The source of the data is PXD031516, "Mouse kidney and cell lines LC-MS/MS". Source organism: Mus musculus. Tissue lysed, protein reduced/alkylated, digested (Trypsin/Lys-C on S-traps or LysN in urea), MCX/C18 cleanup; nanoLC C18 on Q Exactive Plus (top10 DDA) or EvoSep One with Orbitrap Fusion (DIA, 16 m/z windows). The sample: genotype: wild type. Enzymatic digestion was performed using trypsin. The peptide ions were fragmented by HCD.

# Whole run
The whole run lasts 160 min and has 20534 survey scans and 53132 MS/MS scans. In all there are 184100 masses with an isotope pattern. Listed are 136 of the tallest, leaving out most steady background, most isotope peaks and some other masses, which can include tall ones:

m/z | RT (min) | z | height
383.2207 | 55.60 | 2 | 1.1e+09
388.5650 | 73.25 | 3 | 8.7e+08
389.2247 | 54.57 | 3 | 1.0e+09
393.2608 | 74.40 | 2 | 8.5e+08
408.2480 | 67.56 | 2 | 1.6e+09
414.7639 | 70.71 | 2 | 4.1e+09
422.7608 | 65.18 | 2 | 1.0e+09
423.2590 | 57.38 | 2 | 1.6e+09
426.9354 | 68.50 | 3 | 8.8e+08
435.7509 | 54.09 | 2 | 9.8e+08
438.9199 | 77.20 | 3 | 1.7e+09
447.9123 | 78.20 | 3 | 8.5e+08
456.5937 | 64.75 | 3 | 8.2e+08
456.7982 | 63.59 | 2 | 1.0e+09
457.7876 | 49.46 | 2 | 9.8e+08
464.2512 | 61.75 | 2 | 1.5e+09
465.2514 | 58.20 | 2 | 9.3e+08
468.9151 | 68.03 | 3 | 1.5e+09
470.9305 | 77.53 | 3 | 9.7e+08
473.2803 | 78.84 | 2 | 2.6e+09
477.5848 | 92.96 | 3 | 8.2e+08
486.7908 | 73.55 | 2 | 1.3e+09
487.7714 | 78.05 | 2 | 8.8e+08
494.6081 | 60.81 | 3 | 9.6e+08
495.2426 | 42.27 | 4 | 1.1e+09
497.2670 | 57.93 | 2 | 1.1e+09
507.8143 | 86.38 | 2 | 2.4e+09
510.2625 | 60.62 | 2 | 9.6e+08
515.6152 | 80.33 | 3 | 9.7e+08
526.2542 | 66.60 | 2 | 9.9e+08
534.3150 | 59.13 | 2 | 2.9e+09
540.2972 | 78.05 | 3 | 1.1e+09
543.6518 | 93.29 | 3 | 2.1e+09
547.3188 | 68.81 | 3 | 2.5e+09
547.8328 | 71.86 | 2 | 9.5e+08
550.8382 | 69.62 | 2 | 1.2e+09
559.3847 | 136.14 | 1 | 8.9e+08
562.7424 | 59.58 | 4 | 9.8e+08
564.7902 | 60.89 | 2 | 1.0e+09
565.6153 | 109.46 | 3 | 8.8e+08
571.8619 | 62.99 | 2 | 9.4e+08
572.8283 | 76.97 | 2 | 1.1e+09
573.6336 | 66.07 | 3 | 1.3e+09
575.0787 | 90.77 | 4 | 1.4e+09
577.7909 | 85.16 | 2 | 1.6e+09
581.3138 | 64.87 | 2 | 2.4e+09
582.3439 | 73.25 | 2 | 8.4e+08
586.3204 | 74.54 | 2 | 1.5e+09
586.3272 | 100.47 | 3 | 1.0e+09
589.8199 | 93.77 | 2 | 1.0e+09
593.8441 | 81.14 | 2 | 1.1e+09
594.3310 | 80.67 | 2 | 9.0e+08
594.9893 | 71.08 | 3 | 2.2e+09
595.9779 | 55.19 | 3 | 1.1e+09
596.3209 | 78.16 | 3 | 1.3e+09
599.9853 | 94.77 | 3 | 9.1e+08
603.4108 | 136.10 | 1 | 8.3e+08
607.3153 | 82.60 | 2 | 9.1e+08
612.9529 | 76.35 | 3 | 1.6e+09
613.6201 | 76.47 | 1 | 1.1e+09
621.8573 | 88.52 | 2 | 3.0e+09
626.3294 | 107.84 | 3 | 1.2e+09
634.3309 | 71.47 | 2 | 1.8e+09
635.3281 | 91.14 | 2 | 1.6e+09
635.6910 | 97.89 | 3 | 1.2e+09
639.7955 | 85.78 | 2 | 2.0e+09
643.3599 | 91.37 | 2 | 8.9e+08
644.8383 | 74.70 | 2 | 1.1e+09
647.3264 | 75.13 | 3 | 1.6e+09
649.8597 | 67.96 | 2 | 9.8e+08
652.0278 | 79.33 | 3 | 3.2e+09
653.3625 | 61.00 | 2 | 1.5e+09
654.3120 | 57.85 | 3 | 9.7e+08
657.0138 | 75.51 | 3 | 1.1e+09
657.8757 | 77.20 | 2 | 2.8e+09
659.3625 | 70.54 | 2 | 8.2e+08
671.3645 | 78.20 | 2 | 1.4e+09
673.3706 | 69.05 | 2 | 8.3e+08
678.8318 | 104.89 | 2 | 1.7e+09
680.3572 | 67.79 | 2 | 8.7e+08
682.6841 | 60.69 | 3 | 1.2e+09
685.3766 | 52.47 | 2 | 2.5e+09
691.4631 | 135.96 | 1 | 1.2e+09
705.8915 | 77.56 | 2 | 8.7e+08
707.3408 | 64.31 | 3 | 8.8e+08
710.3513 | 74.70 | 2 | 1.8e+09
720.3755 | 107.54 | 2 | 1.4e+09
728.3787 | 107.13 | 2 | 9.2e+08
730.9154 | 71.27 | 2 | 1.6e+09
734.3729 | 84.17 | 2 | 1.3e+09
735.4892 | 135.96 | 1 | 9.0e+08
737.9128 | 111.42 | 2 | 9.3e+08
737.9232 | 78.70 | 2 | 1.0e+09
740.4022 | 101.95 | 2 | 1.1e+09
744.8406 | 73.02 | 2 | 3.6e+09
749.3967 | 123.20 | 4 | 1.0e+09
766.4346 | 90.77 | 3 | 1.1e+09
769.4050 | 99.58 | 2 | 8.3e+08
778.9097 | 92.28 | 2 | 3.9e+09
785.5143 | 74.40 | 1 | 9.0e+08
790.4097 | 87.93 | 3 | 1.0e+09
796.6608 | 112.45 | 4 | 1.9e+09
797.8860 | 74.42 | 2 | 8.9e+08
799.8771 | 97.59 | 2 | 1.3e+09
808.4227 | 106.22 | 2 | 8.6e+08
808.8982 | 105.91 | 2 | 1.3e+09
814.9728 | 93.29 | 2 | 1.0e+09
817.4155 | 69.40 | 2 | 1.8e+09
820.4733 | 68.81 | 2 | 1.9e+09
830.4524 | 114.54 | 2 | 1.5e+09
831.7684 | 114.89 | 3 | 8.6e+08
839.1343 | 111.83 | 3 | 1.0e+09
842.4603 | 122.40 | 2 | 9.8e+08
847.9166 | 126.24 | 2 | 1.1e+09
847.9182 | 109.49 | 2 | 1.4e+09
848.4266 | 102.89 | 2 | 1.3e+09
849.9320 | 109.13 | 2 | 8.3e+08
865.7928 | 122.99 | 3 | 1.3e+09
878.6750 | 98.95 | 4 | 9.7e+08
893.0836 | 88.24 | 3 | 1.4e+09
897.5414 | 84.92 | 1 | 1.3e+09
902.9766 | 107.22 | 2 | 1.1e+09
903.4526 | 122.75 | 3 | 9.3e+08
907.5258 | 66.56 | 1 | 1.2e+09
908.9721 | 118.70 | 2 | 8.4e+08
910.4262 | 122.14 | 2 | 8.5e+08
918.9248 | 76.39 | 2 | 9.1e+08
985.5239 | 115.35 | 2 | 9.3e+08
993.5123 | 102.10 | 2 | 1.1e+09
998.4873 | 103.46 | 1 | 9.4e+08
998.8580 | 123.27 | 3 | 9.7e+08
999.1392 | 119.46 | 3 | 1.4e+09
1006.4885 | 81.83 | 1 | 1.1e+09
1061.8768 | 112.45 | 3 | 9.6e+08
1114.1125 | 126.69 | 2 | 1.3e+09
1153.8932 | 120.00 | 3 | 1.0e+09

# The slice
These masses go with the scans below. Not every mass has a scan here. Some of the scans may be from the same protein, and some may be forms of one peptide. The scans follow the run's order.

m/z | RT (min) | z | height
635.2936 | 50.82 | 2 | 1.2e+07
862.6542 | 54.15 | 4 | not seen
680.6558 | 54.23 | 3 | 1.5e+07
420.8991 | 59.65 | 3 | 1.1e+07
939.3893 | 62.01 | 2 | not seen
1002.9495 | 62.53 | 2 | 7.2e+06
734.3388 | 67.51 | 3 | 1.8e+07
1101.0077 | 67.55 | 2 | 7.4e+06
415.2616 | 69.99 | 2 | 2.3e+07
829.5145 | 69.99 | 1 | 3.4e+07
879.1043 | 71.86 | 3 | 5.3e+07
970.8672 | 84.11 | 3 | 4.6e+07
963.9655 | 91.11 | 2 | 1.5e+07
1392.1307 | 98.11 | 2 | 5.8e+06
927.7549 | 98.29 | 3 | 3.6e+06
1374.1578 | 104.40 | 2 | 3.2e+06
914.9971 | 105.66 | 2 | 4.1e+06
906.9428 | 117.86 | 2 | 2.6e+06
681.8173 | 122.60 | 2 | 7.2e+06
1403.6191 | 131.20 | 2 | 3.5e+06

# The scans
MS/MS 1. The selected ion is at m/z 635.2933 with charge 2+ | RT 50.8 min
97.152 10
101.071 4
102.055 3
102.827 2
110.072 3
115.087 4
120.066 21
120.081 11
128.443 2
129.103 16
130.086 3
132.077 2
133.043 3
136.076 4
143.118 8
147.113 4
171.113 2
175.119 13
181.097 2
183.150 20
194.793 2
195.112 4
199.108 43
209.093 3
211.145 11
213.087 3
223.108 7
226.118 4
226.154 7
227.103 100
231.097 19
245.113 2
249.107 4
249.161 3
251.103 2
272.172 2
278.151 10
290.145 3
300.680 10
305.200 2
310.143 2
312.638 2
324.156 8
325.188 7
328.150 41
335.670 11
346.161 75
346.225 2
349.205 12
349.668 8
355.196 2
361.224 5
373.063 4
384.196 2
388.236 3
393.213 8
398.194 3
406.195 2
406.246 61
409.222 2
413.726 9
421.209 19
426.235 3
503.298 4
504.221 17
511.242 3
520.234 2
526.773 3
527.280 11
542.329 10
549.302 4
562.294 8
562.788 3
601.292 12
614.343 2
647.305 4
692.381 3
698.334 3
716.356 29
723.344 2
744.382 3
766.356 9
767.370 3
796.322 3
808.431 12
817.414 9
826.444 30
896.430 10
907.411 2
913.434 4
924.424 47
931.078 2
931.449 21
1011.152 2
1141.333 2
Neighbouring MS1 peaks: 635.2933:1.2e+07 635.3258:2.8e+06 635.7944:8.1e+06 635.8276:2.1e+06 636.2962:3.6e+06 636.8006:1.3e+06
Potential peptides: unassigned

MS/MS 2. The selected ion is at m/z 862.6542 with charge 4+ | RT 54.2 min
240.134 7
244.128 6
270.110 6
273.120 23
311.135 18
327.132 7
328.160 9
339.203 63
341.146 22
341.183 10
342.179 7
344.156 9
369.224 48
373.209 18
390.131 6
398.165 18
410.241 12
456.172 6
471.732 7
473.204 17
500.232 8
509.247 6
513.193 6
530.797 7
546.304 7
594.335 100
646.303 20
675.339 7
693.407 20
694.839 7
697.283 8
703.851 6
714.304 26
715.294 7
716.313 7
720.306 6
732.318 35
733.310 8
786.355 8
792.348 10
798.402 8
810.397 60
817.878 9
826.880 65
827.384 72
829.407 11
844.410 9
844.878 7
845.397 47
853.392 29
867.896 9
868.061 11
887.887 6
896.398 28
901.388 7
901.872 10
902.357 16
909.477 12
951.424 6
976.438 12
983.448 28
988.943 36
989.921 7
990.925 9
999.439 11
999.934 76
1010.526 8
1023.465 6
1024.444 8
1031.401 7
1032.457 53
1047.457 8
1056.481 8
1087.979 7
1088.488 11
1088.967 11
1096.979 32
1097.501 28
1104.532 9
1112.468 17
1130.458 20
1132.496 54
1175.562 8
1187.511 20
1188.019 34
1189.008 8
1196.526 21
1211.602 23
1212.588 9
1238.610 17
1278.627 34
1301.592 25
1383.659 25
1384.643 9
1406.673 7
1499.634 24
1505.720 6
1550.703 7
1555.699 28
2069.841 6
Potential peptides:
1. QAQSSTEIPLQAESGQGTEEEAAKDGEENREK as its M+1 isotope [90%]
From: A-kinase anchor protein 12 (Akap12, Q9WTQ5)
Peak labels: 827.384 = b8-H2O, 339.203 = int(PLQ), 1132.496 = y21 2+, 1032.457 = y19 2+, 845.397 = b8, 988.943 = y18 2+, 732.318 = b7, 1188.019 = y22-NH3 2+, 1096.979 = y20 2+, 896.398 = y16 2+, 714.304 = b7-H2O, 1383.659 = b13, 1301.592 = y24 2+, 1499.634 = b29-NH3 2+, 273.120 = int(SGQ), 1196.526 = y22 2+, 1187.511 = y22-H2O 2+, 398.165 = b4-NH3, 311.135 = b3-NH3, 410.241 = int(PLQA), 976.438 = y8, 868.061 = y24 3+, 1088.488 = y20-H2O 2+ 13C, 328.160 = b3, 1104.532 = y9, 344.156 = int(GQGT), 867.896 = y15 2+, 1175.562 = y10, 715.294 = b7-NH3, 1087.979 = y20-H2O 2+, 675.339 = y5, 546.304 = y4, 887.887 = y16-NH3 2+, 1023.465 = y19-H2O 2+, 951.424 = y17-H2O 2+

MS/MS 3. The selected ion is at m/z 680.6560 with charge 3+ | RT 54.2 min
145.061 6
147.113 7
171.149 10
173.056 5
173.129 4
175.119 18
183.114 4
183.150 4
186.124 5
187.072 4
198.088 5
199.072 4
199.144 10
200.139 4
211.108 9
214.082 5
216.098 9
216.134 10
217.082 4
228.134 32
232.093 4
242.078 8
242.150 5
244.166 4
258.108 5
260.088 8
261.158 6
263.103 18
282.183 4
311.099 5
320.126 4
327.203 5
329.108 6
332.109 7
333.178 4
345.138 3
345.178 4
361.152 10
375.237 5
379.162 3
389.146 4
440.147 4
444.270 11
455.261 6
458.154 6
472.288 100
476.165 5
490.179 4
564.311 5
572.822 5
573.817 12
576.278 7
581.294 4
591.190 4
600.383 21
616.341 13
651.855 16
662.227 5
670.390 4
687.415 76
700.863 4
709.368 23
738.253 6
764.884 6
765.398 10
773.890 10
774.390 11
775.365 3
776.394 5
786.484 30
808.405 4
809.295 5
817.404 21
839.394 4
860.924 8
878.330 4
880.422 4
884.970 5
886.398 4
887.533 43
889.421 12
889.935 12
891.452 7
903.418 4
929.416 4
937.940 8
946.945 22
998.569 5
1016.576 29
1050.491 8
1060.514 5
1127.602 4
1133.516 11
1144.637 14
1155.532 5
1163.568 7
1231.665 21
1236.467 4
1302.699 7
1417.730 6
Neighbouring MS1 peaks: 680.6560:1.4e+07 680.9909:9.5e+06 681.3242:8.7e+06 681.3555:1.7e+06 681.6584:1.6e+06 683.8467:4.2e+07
Potential peptides:
1. FN[Deamidated]GSSEDASQETVSKPSLR [99%]
From: DNA replication licensing factor MCM6 (Mcm6, P97311)
Peak labels: 472.288 = y4, 687.415 = y6, 887.533 = y8, 228.134 = y4-NH3 2+, 786.484 = y7, 1016.576 = y9, 709.368 = y13 2+, 946.945 = y18 2+, 1231.665 = y11, 600.383 = y5, 817.404 = y15 2+, 175.119 = y1, 263.103 = b2, 651.855 = y12 2+, 1144.637 = y10, 616.341 = y11 2+, 444.270 = y8 2+, 774.390 = y14 2+ 13C, 216.134 = int(SK), 773.890 = y14 2+, 216.098 = int(SQ), 260.088 = int(N[Deamidated]GS), 860.924 = y16 2+, 242.078 = int(N[Deamidated]GS-H2O), 937.940 = y18-H2O 2+, 332.109 = int(SED), 1302.699 = y12, 1417.730 = y13, 455.261 = y4-NH3, 764.884 = y14-H2O 2+, 738.253 = b7, 145.061 = int(GS), 572.822 = y10 2+, 375.237 = y3, 564.311 = y10-NH3 2+, 173.056 = int(N[Deamidated]G), 258.108 = int(QE), 198.088 = int(SQ-H2O), 998.569 = y9-H2O, 214.082 = int(GSS-H2O), 809.295 = b8, 320.126 = b3, 217.082 = int(SE), 199.072 = int(SE-H2O), 389.146 = b4-H2O, 670.390 = y6-NH3, 808.405 = y15-H2O 2+, 232.093 = int(GSS), 700.863 = y13-NH3 2+, 187.072 = int(DA), 880.422 = y17-H2O 2+, 1127.602 = y10-NH3, 1236.467 = b12-H2O, 345.138 = int(SQE)

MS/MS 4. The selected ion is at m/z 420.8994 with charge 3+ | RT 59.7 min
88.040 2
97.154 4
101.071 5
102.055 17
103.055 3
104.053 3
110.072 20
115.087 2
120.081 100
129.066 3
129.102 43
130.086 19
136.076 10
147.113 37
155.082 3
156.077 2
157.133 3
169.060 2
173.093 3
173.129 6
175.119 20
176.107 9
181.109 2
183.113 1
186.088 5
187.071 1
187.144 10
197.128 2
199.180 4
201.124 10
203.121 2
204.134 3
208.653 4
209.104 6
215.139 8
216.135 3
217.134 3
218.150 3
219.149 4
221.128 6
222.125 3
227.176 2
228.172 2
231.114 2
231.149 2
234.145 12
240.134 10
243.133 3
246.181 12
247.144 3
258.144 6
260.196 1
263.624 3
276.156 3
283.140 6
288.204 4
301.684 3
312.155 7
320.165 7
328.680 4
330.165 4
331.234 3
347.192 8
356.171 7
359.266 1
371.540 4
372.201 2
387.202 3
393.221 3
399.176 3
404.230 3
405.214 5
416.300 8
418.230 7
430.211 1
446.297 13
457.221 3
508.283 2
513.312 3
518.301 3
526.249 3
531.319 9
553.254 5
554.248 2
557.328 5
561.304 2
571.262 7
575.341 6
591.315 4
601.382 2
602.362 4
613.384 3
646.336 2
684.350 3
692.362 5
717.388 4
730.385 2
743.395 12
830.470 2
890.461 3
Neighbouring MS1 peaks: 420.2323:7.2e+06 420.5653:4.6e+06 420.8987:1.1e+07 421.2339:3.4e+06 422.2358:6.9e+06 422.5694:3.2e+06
Potential peptides:
1. LEKFPDLAAEK [99%]
From: Coiled-coil domain-containing protein 25 (Ccdc25, Q78PG9)
Peak labels: 120.081 = imm. F, 129.102 = y1-H2O, 147.113 = y1, 130.086 = y1-NH3, 102.055 = imm. E, 743.395 = y7, 531.319 = y5, 215.139 = a2, 347.192 = y3, 418.230 = y4, 258.144 = y2-H2O, 405.214 = int(EKF), 330.165 = y3-NH3, 243.133 = b2, 513.312 = y5-H2O, 276.156 = y2, 518.301 = b4, 890.461 = y8, 387.202 = int(EKF-H2O), 88.040 = imm. D, 372.201 = y7 2+, 730.385 = b6, 646.336 = y6

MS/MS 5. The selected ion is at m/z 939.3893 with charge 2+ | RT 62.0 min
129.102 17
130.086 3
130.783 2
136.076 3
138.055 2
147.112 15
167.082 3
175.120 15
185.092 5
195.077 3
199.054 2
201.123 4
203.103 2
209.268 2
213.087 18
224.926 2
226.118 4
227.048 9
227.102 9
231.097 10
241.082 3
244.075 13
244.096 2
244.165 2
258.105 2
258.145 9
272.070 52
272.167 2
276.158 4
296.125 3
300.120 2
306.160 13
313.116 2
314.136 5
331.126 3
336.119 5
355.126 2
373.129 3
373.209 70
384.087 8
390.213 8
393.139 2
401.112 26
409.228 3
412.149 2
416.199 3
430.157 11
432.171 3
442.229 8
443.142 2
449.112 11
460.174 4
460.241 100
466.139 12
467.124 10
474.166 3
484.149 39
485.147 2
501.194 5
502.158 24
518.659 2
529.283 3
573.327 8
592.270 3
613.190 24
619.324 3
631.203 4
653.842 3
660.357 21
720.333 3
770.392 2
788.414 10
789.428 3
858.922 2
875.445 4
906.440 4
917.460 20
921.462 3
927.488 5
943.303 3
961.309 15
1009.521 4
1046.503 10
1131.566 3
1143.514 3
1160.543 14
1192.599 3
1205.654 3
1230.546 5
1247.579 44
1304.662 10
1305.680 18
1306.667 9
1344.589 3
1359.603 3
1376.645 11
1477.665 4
Potential peptides:
1. C[Carbamidomethyl]Q[Ammonia-loss]ETESNEEQSISPEK [75%]
From: A-kinase anchor protein 12 (Akap12, Q9WTQ5), if the peptide is right
Peak labels: 460.241 = y4, 373.209 = y3, 272.070 = b2, 1247.579 = y11, 484.149 = b4-H2O, 401.112 = b3, 613.190 = b5-H2O, 502.158 = b4, 660.357 = y6, 917.460 = y8, 213.087 = int(Q[Ammonia-loss]E-CO), 129.102 = y1-H2O, 147.112 = y1, 1160.543 = y10, 244.075 = a2, 231.097 = int(ET), 1046.503 = y9, 788.414 = y7, 258.145 = y2-H2O, 227.102 = int(PE), 384.087 = b3-NH3, 573.327 = y5, 442.229 = y4-H2O, 1230.546 = y11-NH3, 314.136 = int(SPE), 185.092 = int(SP), 501.194 = int(NEEQ), 631.203 = b5, 1477.665 = y13, 201.123 = int(SI), 276.158 = y2, 130.086 = y1-NH3, 241.082 = int(Q[Ammonia-loss]E), 167.082 = int(SP-H2O), 1359.603 = y12-NH3, 331.126 = int(ESN), 1143.514 = y10-NH3, 474.166 = a4, 296.125 = int(SPE-H2O), 943.303 = b8-H2O, 432.171 = int(TESN), 203.103 = int(ET-CO), 313.116 = int(ESN-H2O)

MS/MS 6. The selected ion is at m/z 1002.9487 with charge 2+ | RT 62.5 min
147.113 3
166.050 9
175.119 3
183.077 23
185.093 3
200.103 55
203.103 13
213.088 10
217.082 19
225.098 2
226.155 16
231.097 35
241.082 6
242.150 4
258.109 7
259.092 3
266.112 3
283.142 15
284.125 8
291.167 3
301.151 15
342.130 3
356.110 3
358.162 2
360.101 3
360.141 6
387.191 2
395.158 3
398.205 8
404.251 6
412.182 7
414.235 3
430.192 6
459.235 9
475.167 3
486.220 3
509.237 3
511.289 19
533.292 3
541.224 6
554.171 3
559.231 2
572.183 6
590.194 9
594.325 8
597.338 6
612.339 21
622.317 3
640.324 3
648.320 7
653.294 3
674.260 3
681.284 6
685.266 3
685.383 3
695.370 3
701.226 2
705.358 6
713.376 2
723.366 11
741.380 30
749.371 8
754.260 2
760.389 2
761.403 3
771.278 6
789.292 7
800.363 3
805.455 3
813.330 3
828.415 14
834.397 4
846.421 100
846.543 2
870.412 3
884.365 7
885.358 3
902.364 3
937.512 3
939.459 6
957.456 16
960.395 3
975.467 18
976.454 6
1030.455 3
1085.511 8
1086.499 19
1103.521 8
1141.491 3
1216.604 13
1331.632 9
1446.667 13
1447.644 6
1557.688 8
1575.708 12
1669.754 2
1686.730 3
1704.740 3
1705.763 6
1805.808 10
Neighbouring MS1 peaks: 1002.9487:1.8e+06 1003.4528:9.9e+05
Potential peptides:
1. AQTEEDDLQEPKGDLTES [99%]
From: A-kinase anchor protein 12 (Akap12, Q9WTQ5)
Peak labels: 846.421 = y8, 200.103 = b2, 231.097 = int(TE), 183.077 = b2-NH3, 612.339 = int(PKGDLT), 511.289 = int(PKGDL), 217.082 = y2-H2O, 1086.499 = y10-NH3, 975.467 = y9, 226.155 = int(PK), 957.456 = y9-H2O, 283.142 = b3-H2O, 301.151 = b3, 828.415 = y8-H2O, 1216.604 = y11, 1446.667 = y13, 203.103 = int(TE-CO), 1575.708 = y14, 213.088 = int(TE-H2O), 1805.808 = y16, 1331.632 = y12, 284.125 = b3-NH3, 749.371 = y7, 1103.521 = y10, 1085.511 = y10-H2O, 1557.688 = y14-H2O, 398.205 = int(PKGD), 789.292 = b7, 884.365 = b8-H2O, 412.182 = b4-H2O, 258.109 = int(QE), 241.082 = int(EE-H2O), 541.224 = b5-H2O, 360.141 = int(TEE), 771.278 = b7-H2O, 430.192 = b4, 242.150 = int(LQ), 475.167 = int(TEED), 902.364 = b8, 360.101 = int(EDD), 1704.740 = y15, 342.130 = int(TEE-H2O), 674.260 = b6, 414.235 = int(KGDL), 1686.730 = y15-H2O, 259.092 = int(EE), 885.358 = b8-NH3, 486.220 = int(DLQE), 559.231 = b5, 1669.754 = b15, 387.191 = int(GDLT)

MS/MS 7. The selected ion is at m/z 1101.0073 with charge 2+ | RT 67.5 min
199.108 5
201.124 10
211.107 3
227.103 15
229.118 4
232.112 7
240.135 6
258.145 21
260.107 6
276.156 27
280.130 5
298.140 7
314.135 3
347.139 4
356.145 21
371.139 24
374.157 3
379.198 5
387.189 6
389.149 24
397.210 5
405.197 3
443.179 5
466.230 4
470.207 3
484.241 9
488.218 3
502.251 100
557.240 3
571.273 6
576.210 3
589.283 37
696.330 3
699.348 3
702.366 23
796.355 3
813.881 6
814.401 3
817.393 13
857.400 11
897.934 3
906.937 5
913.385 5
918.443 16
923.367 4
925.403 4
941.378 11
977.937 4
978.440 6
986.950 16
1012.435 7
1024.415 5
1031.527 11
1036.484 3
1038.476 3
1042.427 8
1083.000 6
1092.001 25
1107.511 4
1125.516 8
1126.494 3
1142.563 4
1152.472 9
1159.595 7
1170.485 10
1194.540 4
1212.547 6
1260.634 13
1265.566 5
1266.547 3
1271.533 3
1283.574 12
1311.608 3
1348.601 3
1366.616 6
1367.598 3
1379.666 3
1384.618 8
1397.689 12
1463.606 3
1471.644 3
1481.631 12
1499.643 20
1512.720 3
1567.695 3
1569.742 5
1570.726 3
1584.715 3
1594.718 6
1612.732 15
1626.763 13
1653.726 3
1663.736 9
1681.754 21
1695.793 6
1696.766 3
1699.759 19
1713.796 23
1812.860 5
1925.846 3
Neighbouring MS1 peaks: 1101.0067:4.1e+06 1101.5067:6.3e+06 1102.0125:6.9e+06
Potential peptides:
1. EVC[Carbamidomethyl]VSGGDHTQLTDLSPEEK [99%]
From: A-kinase anchor protein 12 (Akap12, Q9WTQ5)
Peak labels: 502.251 = y4, 589.283 = y5, 276.156 = y2, 1092.001 = precursor-H2O 2+, 389.149 = b3, 371.139 = b3-H2O, 702.366 = y6, 1713.796 = y16, 258.145 = y2-H2O, 1681.754 = b16-H2O, 356.145 = int(PEE), 1499.643 = b14, 1699.759 = b16, 918.443 = y8, 986.950 = y18 2+, 1612.732 = b15, 227.103 = int(PE), 1260.634 = y11, 817.393 = y7, 1626.763 = y15, 1481.631 = b14-H2O, 1283.574 = b12, 1397.689 = y12, 1031.527 = y9, 857.400 = y16 2+, 941.378 = b9, 201.124 = a2, 1170.485 = b11, 484.241 = y4-H2O, 1152.472 = b11-H2O, 1042.427 = b10, 1384.618 = b13, 232.112 = int(VC[Carbamidomethyl]-CO), 1159.595 = y10, 1594.718 = b15-H2O, 978.440 = y18-NH3 2+, 571.273 = y5-H2O, 1366.616 = b13-H2O, 387.189 = y3-H2O, 813.881 = y15 2+, 1695.793 = y16-H2O, 260.107 = int(VC[Carbamidomethyl]), 1569.742 = y14, 1812.860 = y17, 443.179 = int(SPEE), 906.937 = y17 2+, 1265.566 = b12-H2O, 1024.415 = b10-H2O, 199.108 = int(PE-CO), 913.385 = a9, 229.118 = b2, 1142.563 = y10-NH3, 347.139 = int(C[Carbamidomethyl]VS), 923.367 = b9-H2O, 977.937 = y18-H2O 2+, 488.218 = b4, 211.107 = b2-H2O, 1512.720 = y13, 1925.846 = b18, 405.197 = y3, 557.240 = b5-H2O, 314.135 = int(SPE), 1036.484 = y19 2+, 470.207 = b4-H2O, 897.934 = y17-H2O 2+, 1471.644 = a14, 1266.547 = b12-NH3, 1367.598 = b13-NH3, 1696.766 = y16-NH3, 699.348 = y12 2+

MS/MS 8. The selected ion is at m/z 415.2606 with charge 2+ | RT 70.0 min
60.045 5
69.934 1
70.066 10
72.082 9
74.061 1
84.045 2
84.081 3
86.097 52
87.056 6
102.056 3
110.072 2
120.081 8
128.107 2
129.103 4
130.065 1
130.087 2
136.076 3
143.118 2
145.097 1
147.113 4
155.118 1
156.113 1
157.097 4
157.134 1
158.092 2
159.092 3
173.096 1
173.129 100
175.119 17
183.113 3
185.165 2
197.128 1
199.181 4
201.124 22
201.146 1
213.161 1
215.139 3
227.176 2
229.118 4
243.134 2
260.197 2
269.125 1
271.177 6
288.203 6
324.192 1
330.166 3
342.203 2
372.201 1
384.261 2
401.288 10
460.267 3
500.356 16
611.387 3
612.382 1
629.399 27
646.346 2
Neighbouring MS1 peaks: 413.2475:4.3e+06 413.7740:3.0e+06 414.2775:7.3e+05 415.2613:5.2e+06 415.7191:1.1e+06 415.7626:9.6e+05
Potential peptides:
1. SLEVILR [99%]
From: DNA replication licensing factor MCM6 (Mcm6, P97311) (or a close relative)
Peak labels: 173.129 = a2, 86.097 = imm. L/I, 629.399 = y5, 201.124 = b2, 175.119 = y1, 500.356 = y4, 401.288 = y3, 72.082 = imm. V, 288.203 = y2, 271.177 = y2-NH3, 60.045 = a1, 199.181 = int(IL-CO), 229.118 = int(EV), 215.139 = int(LE-CO), 102.056 = imm. E, 611.387 = y5-H2O, 330.166 = b3, 183.113 = b2-H2O, 243.134 = int(LE), 158.092 = y1-NH3, 227.176 = int(IL), 342.203 = int(LEV), 384.261 = y3-NH3, 84.045 = imm. E-H2O, 185.165 = int(VI-CO), 213.161 = int(VI), 324.192 = int(LEV-H2O)

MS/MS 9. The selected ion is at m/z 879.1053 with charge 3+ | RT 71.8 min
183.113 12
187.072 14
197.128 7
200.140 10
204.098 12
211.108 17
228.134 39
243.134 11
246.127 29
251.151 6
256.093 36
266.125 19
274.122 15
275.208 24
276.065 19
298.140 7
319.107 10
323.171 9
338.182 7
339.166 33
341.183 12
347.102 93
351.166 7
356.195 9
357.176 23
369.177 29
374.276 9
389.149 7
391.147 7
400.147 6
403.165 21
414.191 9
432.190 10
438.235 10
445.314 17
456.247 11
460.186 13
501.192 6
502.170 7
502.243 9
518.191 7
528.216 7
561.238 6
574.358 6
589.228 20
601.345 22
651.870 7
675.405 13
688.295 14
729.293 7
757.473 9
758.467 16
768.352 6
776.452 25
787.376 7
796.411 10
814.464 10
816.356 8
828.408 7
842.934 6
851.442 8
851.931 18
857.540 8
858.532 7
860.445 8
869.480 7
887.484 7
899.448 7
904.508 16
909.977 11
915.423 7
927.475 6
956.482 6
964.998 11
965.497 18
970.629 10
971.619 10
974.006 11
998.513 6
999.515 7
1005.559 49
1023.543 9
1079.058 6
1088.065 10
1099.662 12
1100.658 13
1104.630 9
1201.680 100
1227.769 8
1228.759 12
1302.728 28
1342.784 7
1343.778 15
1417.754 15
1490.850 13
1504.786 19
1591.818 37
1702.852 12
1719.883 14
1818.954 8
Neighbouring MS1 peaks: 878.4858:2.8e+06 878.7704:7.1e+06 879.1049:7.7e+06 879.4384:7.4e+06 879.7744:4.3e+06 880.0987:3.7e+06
Potential peptides:
1. ADC[Carbamidomethyl]IEVQVQSSDTPVTQTTEAVKK as its M+1 isotope [99%]
From: A-kinase anchor protein 12 (Akap12, Q9WTQ5)
Peak labels: 1201.680 = y11, 347.102 = b3, 1005.559 = y9, 228.134 = int(VQ), 1591.818 = y15, 339.166 = int(EVQ-H2O), 246.127 = int(C[Carbamidomethyl]I-CO), 1302.728 = y12, 776.452 = y7, 275.208 = y2, 357.176 = int(EVQ), 601.345 = y11 2+, 403.165 = int(C[Carbamidomethyl]IE), 589.228 = b5, 1504.786 = y14, 276.065 = int(DC[Carbamidomethyl]), 965.497 = y18-NH3 2+, 851.931 = y16-NH3 2+, 445.314 = y4, 904.508 = y8, 1417.754 = y13, 274.122 = int(C[Carbamidomethyl]I), 1719.883 = y16, 688.295 = b6, 187.072 = b2, 675.405 = y6, 460.186 = b4, 1702.852 = y16-NH3, 909.977 = y17 2+, 964.998 = y18-H2O 2+, 456.247 = int(EVQV), 974.006 = y18 2+, 243.134 = int(IE), 1088.065 = y20 2+, 796.411 = y15 2+, 200.140 = int(VQ-CO), 432.190 = a4, 319.107 = a3, 1023.543 = y19 2+, 1104.630 = y10, 356.195 = int(QVQ), 374.276 = y3, 1818.954 = y17, 816.356 = b7, 851.442 = y16-H2O 2+, 860.445 = y16 2+, 887.484 = y8-NH3, 651.870 = y12 2+, 915.423 = b8, 391.147 = int(SSDT), 389.149 = int(DC[Carbamidomethyl]I), 197.128 = int(PV), 518.191 = int(DC[Carbamidomethyl]IE), 574.358 = y5, 1079.058 = y20-H2O 2+, 561.238 = a5

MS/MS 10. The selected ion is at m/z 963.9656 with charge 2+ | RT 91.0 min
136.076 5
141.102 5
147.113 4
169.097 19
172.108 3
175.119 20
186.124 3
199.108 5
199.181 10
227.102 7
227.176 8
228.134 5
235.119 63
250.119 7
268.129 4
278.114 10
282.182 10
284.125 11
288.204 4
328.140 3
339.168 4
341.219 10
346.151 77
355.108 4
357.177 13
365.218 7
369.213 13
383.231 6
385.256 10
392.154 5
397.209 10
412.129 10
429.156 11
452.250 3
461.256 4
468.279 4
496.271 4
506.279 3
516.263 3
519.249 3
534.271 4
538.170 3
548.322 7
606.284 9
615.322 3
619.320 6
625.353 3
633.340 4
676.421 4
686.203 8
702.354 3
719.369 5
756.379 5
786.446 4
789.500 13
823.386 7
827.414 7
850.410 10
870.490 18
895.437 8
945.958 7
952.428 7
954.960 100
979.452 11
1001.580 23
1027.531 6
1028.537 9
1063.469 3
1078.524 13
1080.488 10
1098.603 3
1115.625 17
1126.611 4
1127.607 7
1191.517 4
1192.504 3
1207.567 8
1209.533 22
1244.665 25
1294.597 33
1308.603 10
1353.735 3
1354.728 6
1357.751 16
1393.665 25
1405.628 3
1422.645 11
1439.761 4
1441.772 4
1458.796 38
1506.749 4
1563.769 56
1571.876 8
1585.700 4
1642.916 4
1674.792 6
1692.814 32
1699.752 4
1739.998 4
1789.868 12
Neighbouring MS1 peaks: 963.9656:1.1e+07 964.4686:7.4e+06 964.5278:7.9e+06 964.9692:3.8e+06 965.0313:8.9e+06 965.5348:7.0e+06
Potential peptides:
1. HPEGIVSEVEMLSSQER [99%]
From: A-kinase anchor protein 12 (Akap12, Q9WTQ5)
Peak labels: 954.960 = precursor-H2O 2+, 346.151 = b3-H2O, 235.119 = b2, 1563.769 = y14, 1294.597 = y11, 1692.814 = y15, 1393.665 = y12, 175.119 = y1, 1078.524 = y9, 1789.868 = y16, 284.125 = int(PEG), 979.452 = y8, 397.209 = int(PEGI), 850.410 = y7, 606.284 = y5, 895.437 = y16 2+, 1207.567 = y10, 227.102 = int(PE), 1674.792 = y15-H2O, 719.369 = y6, 199.108 = int(PE-CO), 1506.749 = y13, 534.271 = b5, 633.340 = b6, 516.263 = b5-H2O, 702.354 = b7-H2O, 519.249 = y4, 615.322 = b6-H2O
Another precursor seems to contribute: STPAITLENPDIKYPLR [z=2] - 288.204 = y2, 357.177 = b4, 385.256 = y3, 548.322 = y4, 789.500 = y6, 1001.580 = y8, 1115.625 = y9, 1244.665 = y10, 1357.751 = y11, 1458.796 = y12, 1571.876 = y13, 1642.916 = y14

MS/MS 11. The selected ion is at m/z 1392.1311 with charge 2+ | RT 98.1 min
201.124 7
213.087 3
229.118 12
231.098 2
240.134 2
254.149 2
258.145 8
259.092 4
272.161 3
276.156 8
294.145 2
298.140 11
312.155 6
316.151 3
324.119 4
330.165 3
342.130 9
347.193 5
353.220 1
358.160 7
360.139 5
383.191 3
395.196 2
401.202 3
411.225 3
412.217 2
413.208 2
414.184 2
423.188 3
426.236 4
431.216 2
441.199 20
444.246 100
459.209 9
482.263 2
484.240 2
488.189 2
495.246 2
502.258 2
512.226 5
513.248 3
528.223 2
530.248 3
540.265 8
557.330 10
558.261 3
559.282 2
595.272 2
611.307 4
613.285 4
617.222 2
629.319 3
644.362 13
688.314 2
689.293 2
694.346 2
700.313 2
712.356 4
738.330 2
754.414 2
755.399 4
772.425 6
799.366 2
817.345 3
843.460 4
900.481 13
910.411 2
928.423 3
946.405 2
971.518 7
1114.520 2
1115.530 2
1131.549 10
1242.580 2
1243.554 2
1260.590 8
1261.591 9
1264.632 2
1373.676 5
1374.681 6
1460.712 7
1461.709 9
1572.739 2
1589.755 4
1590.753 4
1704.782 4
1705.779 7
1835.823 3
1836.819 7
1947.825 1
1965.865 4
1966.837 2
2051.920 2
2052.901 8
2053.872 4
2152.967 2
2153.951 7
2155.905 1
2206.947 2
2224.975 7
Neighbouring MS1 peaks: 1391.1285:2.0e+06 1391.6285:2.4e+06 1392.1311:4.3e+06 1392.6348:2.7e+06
Potential peptides:
1. VEETVATSEMDESLEC[Carbamidomethyl]AGAQSLPAEK as its M+2 isotope [99%]
From: A-kinase anchor protein 12 (Akap12, Q9WTQ5)
Peak labels: 444.246 = y4, 441.199 = b4-H2O, 900.481 = y9, 644.362 = y6, 229.118 = b2, 298.140 = int(PAE), 1131.549 = y11, 557.330 = y5, 1261.591 = y12 13C, 1461.709 = y14 13C, 342.130 = int(EET-H2O), 459.209 = b4, 276.156 = y2, 540.265 = b5-H2O, 1260.590 = y12, 258.145 = y2-H2O, 971.518 = y10, 358.160 = b3, 201.124 = a2, 1705.779 = y16 13C, 1460.712 = y14, 1836.819 = y17 13C, 1374.681 = y13 13C, 772.425 = y7, 347.193 = y3, 1373.676 = y13, 360.139 = int(EET), 755.399 = y7-NH3, 426.236 = y4-H2O, 1590.753 = y15 13C, 611.307 = b6-H2O, 1704.782 = y16, 259.092 = int(EE), 843.460 = y8, 712.356 = b7-H2O, 1589.755 = y15, 213.087 = int(ET-H2O), 1835.823 = y17, 928.423 = b9-H2O, 411.225 = int(LPAE), 330.165 = a3, 401.202 = int(ETVA), 272.161 = int(TVA), 629.319 = b6, 1572.739 = y15-NH3, 1243.554 = y12-NH3, 254.149 = int(TVA-H2O), 754.414 = y7-H2O, 1242.580 = y12-H2O, 1115.530 = y11-NH3 13C, 231.098 = int(ET), 1114.520 = y11-NH3, 431.216 = a4, 1947.825 = y18-NH3

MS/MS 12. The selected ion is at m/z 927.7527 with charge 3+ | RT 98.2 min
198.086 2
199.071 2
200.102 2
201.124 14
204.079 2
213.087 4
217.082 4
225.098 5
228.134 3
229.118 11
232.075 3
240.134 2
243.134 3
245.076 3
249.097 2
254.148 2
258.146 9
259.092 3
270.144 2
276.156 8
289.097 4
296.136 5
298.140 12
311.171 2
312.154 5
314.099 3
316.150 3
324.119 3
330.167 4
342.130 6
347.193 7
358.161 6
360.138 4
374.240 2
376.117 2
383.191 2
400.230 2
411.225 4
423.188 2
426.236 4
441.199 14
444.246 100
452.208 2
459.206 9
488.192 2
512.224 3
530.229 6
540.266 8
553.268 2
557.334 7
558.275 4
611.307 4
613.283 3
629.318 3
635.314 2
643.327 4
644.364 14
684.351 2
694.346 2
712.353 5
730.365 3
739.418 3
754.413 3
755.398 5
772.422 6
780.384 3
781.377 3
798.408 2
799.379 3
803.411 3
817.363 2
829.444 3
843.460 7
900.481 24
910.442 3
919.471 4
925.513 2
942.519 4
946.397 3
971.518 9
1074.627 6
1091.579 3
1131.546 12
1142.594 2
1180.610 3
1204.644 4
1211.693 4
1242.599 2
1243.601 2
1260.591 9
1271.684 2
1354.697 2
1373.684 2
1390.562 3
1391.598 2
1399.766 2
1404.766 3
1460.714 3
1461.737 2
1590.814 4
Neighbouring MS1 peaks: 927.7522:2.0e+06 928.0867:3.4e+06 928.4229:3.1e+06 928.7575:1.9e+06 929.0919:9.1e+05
Potential peptides:
1. VEETVATSEMDESLEC[Carbamidomethyl]AGAQSLPAEK [99%]
From: A-kinase anchor protein 12 (Akap12, Q9WTQ5)
Peak labels: 444.246 = y4, 900.481 = y9, 644.364 = y6, 441.199 = b4-H2O, 201.124 = a2, 1131.546 = y11, 298.140 = int(PAE), 229.118 = b2, 971.518 = y10, 459.206 = b4, 258.146 = y2-H2O, 1260.591 = y12, 540.266 = b5-H2O, 276.156 = y2, 557.334 = y5, 347.193 = y3, 843.460 = y8, 772.422 = y7, 358.161 = b3, 342.130 = int(EET-H2O), 755.398 = y7-NH3, 712.353 = b7-H2O, 426.236 = y4-H2O, 289.097 = int(C[Carbamidomethyl]AG), 558.275 = b5, 330.167 = a3, 611.307 = b6-H2O, 411.225 = int(LPAE), 360.138 = int(EET), 217.082 = int(SE), 243.134 = int(LE), 245.076 = int(DE), 730.365 = b7, 1390.562 = b13-H2O, 1460.714 = y14, 259.092 = int(EE), 754.413 = y7-H2O, 629.318 = b6, 799.379 = b8-H2O, 232.075 = int(C[Carbamidomethyl]A), 199.071 = int(SE-H2O), 376.117 = int(EMD), 1373.684 = y13, 200.102 = int(AQ), 204.079 = int(C[Carbamidomethyl]A-CO)

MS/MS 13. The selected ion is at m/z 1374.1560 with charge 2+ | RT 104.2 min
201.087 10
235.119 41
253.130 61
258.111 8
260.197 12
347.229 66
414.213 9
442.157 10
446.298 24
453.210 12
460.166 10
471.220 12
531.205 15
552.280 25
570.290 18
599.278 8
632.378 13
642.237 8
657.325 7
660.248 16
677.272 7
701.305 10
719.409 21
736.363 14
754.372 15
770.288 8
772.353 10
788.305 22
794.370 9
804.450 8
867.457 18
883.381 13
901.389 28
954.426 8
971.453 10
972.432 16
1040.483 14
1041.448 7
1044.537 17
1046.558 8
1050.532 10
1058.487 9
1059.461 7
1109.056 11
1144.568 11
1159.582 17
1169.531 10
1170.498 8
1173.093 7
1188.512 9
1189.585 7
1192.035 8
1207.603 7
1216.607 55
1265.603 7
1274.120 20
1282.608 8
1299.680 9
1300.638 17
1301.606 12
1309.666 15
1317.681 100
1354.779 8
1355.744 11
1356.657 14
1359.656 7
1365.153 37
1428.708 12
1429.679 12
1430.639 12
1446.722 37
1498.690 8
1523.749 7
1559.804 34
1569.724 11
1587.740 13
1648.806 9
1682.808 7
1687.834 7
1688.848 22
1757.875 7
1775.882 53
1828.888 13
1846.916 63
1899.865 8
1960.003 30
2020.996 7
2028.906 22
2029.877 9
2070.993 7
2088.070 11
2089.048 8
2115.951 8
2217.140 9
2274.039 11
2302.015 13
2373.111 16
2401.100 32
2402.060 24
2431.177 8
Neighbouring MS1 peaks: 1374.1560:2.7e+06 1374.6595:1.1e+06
Potential peptides:
1. AEDSGAEQLASEIEPSREESWVSIK [99%]
From: A-kinase anchor protein 12 (Akap12, Q9WTQ5)
Peak labels: 1317.681 = y11, 347.229 = y3, 1846.916 = y16, 1216.607 = y22 2+, 1775.882 = y15, 1446.722 = y12, 1365.153 = precursor-H2O 2+, 1559.804 = y13, 2401.100 = b22, 1960.003 = y17, 901.389 = b9, 446.298 = y4, 2028.906 = b19, 788.305 = b8, 1688.848 = y14, 719.409 = y6, 1274.120 = y23 2+, 1044.537 = y18 2+, 1300.638 = y11-NH3, 972.432 = b10, 660.248 = b7, 531.205 = b6, 632.378 = y5, 883.381 = b9-H2O, 2302.015 = b21, 1828.888 = y16-H2O, 1428.708 = y12-H2O, 1430.639 = b14, 1301.606 = b13, 260.197 = y2, 1429.679 = y12-NH3, 1109.056 = y19 2+, 2088.070 = y18, 1144.568 = y20 2+, 460.166 = b5, 442.157 = b5-H2O, 201.087 = b2, 1058.487 = b20 2+, 1299.680 = y11-H2O, 1188.512 = b12, 2217.140 = y19, 2115.951 = b20, 1170.498 = b12-H2O, 599.278 = int(PSREE), 1899.865 = b18, 258.111 = int(EQ), 642.237 = b7-H2O, 1192.035 = b22-H2O 2+, 770.288 = b8-H2O, 954.426 = b10-H2O, 1265.603 = y23-NH3 2+, 1041.448 = b11-H2O, 1173.093 = y21 2+, 1207.603 = y22-H2O 2+, 1059.461 = b11, 1757.875 = y15-H2O

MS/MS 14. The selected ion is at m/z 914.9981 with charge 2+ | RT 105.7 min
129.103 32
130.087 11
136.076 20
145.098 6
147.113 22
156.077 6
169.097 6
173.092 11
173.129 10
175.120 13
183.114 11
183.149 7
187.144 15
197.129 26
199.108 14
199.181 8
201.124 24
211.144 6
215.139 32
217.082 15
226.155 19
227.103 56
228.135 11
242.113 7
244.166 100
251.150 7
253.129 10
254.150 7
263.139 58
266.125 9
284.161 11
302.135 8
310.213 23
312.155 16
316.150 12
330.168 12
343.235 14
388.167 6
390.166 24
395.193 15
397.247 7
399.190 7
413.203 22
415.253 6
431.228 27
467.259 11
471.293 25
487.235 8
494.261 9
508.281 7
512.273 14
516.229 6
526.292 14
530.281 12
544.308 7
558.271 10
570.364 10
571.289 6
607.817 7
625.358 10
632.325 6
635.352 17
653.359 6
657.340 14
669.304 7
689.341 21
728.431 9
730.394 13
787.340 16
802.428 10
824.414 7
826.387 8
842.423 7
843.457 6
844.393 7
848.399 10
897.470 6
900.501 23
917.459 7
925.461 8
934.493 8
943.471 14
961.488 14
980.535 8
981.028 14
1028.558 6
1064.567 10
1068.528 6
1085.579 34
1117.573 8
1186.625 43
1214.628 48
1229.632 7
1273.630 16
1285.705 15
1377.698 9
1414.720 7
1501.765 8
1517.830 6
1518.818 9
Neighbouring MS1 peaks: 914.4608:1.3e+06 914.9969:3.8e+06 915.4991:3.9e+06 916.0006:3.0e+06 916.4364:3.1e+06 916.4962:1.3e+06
Potential peptides:
1. LTLSEVTGQGLC[Carbamidomethyl]VGAVPK [99%]
From: MLV-related proviral Env polyprotein (P10404)
Peak labels: 244.166 = y2, 1186.625 = y12, 1085.579 = y11, 215.139 = b2, 129.103 = y1-H2O, 197.129 = b2-H2O, 471.293 = y5, 310.213 = b3-H2O, 900.501 = y9, 147.113 = y1, 226.155 = y2-H2O, 312.155 = int(LSE-H2O), 187.144 = a2, 1285.705 = y13, 526.292 = b5-H2O, 343.235 = y3, 730.394 = y7, 316.150 = int(SEV), 330.168 = int(LSE), 130.087 = y1-NH3, 228.135 = int(VGA), 570.364 = y6, 625.358 = b6-H2O, 1501.765 = y15, 397.247 = b4-H2O, 1414.720 = y14, 1028.558 = y10, 415.253 = b4, 388.167 = int(C[Carbamidomethyl]VGA)

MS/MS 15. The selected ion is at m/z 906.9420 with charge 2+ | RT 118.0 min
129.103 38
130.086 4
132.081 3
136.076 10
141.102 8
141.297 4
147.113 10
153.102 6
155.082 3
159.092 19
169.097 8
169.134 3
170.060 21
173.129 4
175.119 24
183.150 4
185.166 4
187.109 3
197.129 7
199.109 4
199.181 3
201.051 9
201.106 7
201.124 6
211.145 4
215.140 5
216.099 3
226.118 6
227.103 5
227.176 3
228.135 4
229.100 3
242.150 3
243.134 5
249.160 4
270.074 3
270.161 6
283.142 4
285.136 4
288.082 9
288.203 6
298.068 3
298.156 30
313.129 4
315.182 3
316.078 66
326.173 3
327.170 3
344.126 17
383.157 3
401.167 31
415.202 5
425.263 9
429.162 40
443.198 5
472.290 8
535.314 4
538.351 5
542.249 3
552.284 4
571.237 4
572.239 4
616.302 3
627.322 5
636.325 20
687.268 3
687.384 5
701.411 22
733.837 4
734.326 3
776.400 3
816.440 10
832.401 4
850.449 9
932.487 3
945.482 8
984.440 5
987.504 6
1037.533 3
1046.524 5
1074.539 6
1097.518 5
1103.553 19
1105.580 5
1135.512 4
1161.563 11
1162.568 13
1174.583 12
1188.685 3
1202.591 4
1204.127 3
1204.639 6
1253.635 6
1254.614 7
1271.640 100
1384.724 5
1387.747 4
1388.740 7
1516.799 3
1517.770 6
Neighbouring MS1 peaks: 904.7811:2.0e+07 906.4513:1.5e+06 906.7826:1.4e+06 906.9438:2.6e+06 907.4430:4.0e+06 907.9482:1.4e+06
Potential peptides:
1. [Formyl]-GDDLLPAGTEDYIHIR [85%]
From: Eukaryotic translation initiation factor 1 (Eif1, P48024) (or a close relative)
Peak labels: 1271.640 = y11, 316.078 = b3, 429.162 = b4, 401.167 = a4, 175.119 = y1, 701.411 = y5, 636.325 = y11 2+, 1103.553 = y9, 1174.583 = y10, 136.076 = imm. Y, 816.440 = y6, 425.263 = y3, 288.082 = a3, 201.051 = b2, 141.102 = int(PA-CO), 945.482 = y7, 169.097 = int(PA), 1254.614 = y11-NH3, 288.203 = y2, 1253.635 = y11-H2O, 226.118 = int(PAG), 627.322 = y11-H2O 2+, 1046.524 = y8, 1384.724 = y12, 538.351 = y4, 571.237 = int(PAGTED), 183.150 = int(LP-CO), 552.284 = y9 2+, 211.145 = int(LP), 298.068 = b3-H2O, 542.249 = b5, 227.176 = int(LL), 199.181 = int(LL-CO)

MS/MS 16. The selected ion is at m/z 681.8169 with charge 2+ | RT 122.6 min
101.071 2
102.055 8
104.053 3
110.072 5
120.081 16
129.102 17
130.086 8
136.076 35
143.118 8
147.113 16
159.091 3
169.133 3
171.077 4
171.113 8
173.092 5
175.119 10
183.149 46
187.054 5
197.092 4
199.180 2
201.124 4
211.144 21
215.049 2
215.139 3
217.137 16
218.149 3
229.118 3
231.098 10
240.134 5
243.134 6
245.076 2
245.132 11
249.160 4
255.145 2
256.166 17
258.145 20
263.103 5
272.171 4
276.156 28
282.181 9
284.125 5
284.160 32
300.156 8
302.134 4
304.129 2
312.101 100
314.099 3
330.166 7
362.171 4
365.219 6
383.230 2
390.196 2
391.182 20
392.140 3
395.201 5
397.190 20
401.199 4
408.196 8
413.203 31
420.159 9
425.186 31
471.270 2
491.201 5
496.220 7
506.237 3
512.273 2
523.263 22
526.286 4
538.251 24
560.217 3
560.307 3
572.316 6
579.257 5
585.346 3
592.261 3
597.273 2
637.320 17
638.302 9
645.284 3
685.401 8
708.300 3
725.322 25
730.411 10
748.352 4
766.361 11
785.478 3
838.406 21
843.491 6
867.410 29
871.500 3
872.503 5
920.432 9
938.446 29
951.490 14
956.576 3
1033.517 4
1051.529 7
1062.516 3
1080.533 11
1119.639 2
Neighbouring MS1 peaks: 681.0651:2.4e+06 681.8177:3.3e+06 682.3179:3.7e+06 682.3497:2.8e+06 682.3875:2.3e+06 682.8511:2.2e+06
Potential peptides:
1. C[Pyro-carbamidomethyl]APLATEVFDEK [75%]
From: A-kinase anchor protein 12 (Akap12, Q9WTQ5), if the peptide is right
Peak labels: 312.101 = b3, 425.186 = b4, 938.446 = y8, 867.410 = y7, 276.156 = y2, 538.251 = y4, 397.190 = a4, 258.145 = y2-H2O, 391.182 = y3, 129.102 = y1-H2O, 637.320 = y5, 147.113 = y1, 120.081 = imm. F, 766.361 = y6, 282.181 = int(APL), 920.432 = y8-H2O, 102.055 = imm. E, 130.086 = y1-NH3, 330.166 = int(TEV), 496.220 = b5, 1051.529 = y9, 187.054 = a2, 284.125 = int(ATE-H2O), 579.257 = b6-H2O, 362.171 = int(VFD), 302.134 = int(ATE), 1033.517 = y9-H2O, 748.352 = y6-H2O, 708.300 = b7-H2O, 383.230 = int(PLAT), 597.273 = b6, 512.273 = int(PLATE), 215.049 = b2

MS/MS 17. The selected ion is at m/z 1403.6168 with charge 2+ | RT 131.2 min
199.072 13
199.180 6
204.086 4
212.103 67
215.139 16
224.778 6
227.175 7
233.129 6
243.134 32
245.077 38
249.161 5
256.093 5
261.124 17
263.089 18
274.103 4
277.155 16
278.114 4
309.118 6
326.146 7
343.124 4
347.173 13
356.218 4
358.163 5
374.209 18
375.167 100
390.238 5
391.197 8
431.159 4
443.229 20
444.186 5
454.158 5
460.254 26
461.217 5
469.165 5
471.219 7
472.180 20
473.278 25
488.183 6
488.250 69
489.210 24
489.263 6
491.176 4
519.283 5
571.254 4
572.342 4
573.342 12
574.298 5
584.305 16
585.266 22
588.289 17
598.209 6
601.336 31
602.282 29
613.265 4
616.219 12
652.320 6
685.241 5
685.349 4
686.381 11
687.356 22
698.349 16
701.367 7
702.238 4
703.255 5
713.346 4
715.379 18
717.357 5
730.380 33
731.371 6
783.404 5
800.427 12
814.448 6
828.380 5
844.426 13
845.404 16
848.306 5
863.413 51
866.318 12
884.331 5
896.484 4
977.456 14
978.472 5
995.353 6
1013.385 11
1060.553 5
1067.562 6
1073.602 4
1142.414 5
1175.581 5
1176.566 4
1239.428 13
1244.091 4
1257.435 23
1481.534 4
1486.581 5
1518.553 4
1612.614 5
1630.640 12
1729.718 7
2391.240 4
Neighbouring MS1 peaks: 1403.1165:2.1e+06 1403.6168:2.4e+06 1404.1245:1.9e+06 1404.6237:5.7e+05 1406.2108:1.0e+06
Potential peptides:
1. GSSEGSESYEEDPYLVVNPNYLLED as its M+1 isotope [90%]
From: DNA replication licensing factor MCM6 (Mcm6, P97311)
Peak labels: 375.167 = int(PNY), 488.250 = int(PNYL), 863.413 = y7, 245.077 = y2-H2O, 730.380 = int(PNYLLE), 601.336 = int(PNYLL), 473.278 = int(PYLV), 489.210 = int(NPNY), 1257.435 = b12, 374.209 = int(PYL), 263.089 = y2, 845.404 = y7-H2O, 977.456 = y8, 1239.428 = b12-H2O, 573.342 = int(PYLVV) 13C, 1630.640 = b15, 616.219 = b7-H2O, 866.318 = b9-H2O, 1013.385 = b10, 391.197 = int(NYL), 326.146 = int(NPN), 1729.718 = b16, 652.320 = y5, 995.353 = b10-H2O, 489.263 = y4, 256.093 = int(SEG-H2O), 703.255 = b8-H2O, 1142.414 = b11, 358.163 = y3-H2O, 1612.614 = b15-H2O, 519.283 = int(YLLE), 390.238 = int(YLL), 884.331 = b9, 1175.581 = y10, 572.342 = int(PYLVV), 343.124 = b4-H2O, 356.218 = int(LLE), 274.103 = int(SEG)

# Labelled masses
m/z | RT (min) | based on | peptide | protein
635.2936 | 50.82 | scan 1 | unassigned | -
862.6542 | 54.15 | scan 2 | QAQSSTEIPLQAESGQGTEEEAAKDGEENREK as its M+1 isotope | Akap12
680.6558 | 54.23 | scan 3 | FN[Deamidated]GSSEDASQETVSKPSLR | Mcm6
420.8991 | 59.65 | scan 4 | LEKFPDLAAEK | Ccdc25
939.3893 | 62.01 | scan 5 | C[Carbamidomethyl]Q[Ammonia-loss]ETESNEEQSISPEK (uncertain) | Akap12, if the peptide is right
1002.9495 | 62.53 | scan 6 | AQTEEDDLQEPKGDLTES | Akap12
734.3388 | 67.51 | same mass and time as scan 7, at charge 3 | EVC[Carbamidomethyl]VSGGDHTQLTDLSPEEK | Akap12
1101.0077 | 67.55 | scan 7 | EVC[Carbamidomethyl]VSGGDHTQLTDLSPEEK | Akap12
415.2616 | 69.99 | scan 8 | SLEVILR | Mcm6 (or a close relative)
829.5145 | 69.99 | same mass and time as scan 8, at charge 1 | SLEVILR | Mcm6 (or a close relative)
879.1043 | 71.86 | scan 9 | ADC[Carbamidomethyl]IEVQVQSSDTPVTQTTEAVKK as its M+1 isotope | Akap12
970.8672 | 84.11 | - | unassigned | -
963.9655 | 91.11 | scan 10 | HPEGIVSEVEMLSSQER | Akap12
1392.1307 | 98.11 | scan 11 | VEETVATSEMDESLEC[Carbamidomethyl]AGAQSLPAEK as its M+2 isotope | Akap12
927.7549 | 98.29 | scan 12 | VEETVATSEMDESLEC[Carbamidomethyl]AGAQSLPAEK | Akap12
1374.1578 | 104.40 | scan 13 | AEDSGAEQLASEIEPSREESWVSIK | Akap12
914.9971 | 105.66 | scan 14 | LTLSEVTGQGLC[Carbamidomethyl]VGAVPK | MLV-related proviral Env polyprotein (P10404)
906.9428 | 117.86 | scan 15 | [Formyl]-GDDLLPAGTEDYIHIR | Eif1 (or a close relative)
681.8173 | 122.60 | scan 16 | C[Pyro-carbamidomethyl]APLATEVFDEK (uncertain) | Akap12, if the peptide is right
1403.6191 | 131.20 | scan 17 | GSSEGSESYEEDPYLVVNPNYLLED as its M+1 isotope | Mcm6

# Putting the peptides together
- Scans 2, 6, 7, 9, 10, 11, 12 and 13: 7 peptides of A-kinase anchor protein 12 (Akap12, Q9WTQ5). These scans cover residues 231-262, 452-471, 476-492, 764-788, 1364-1413 and 1667-1684 of its 1684 residues. Scans 5 and 16 may belong here too.
- Scans 3, 8 and 17: 3 peptides of DNA replication licensing factor MCM6 (Mcm6, P97311). These scans cover residues 223-229, 696-714 and 797-821 of its 821 residues. 1 of the peptides could also come from a close relative.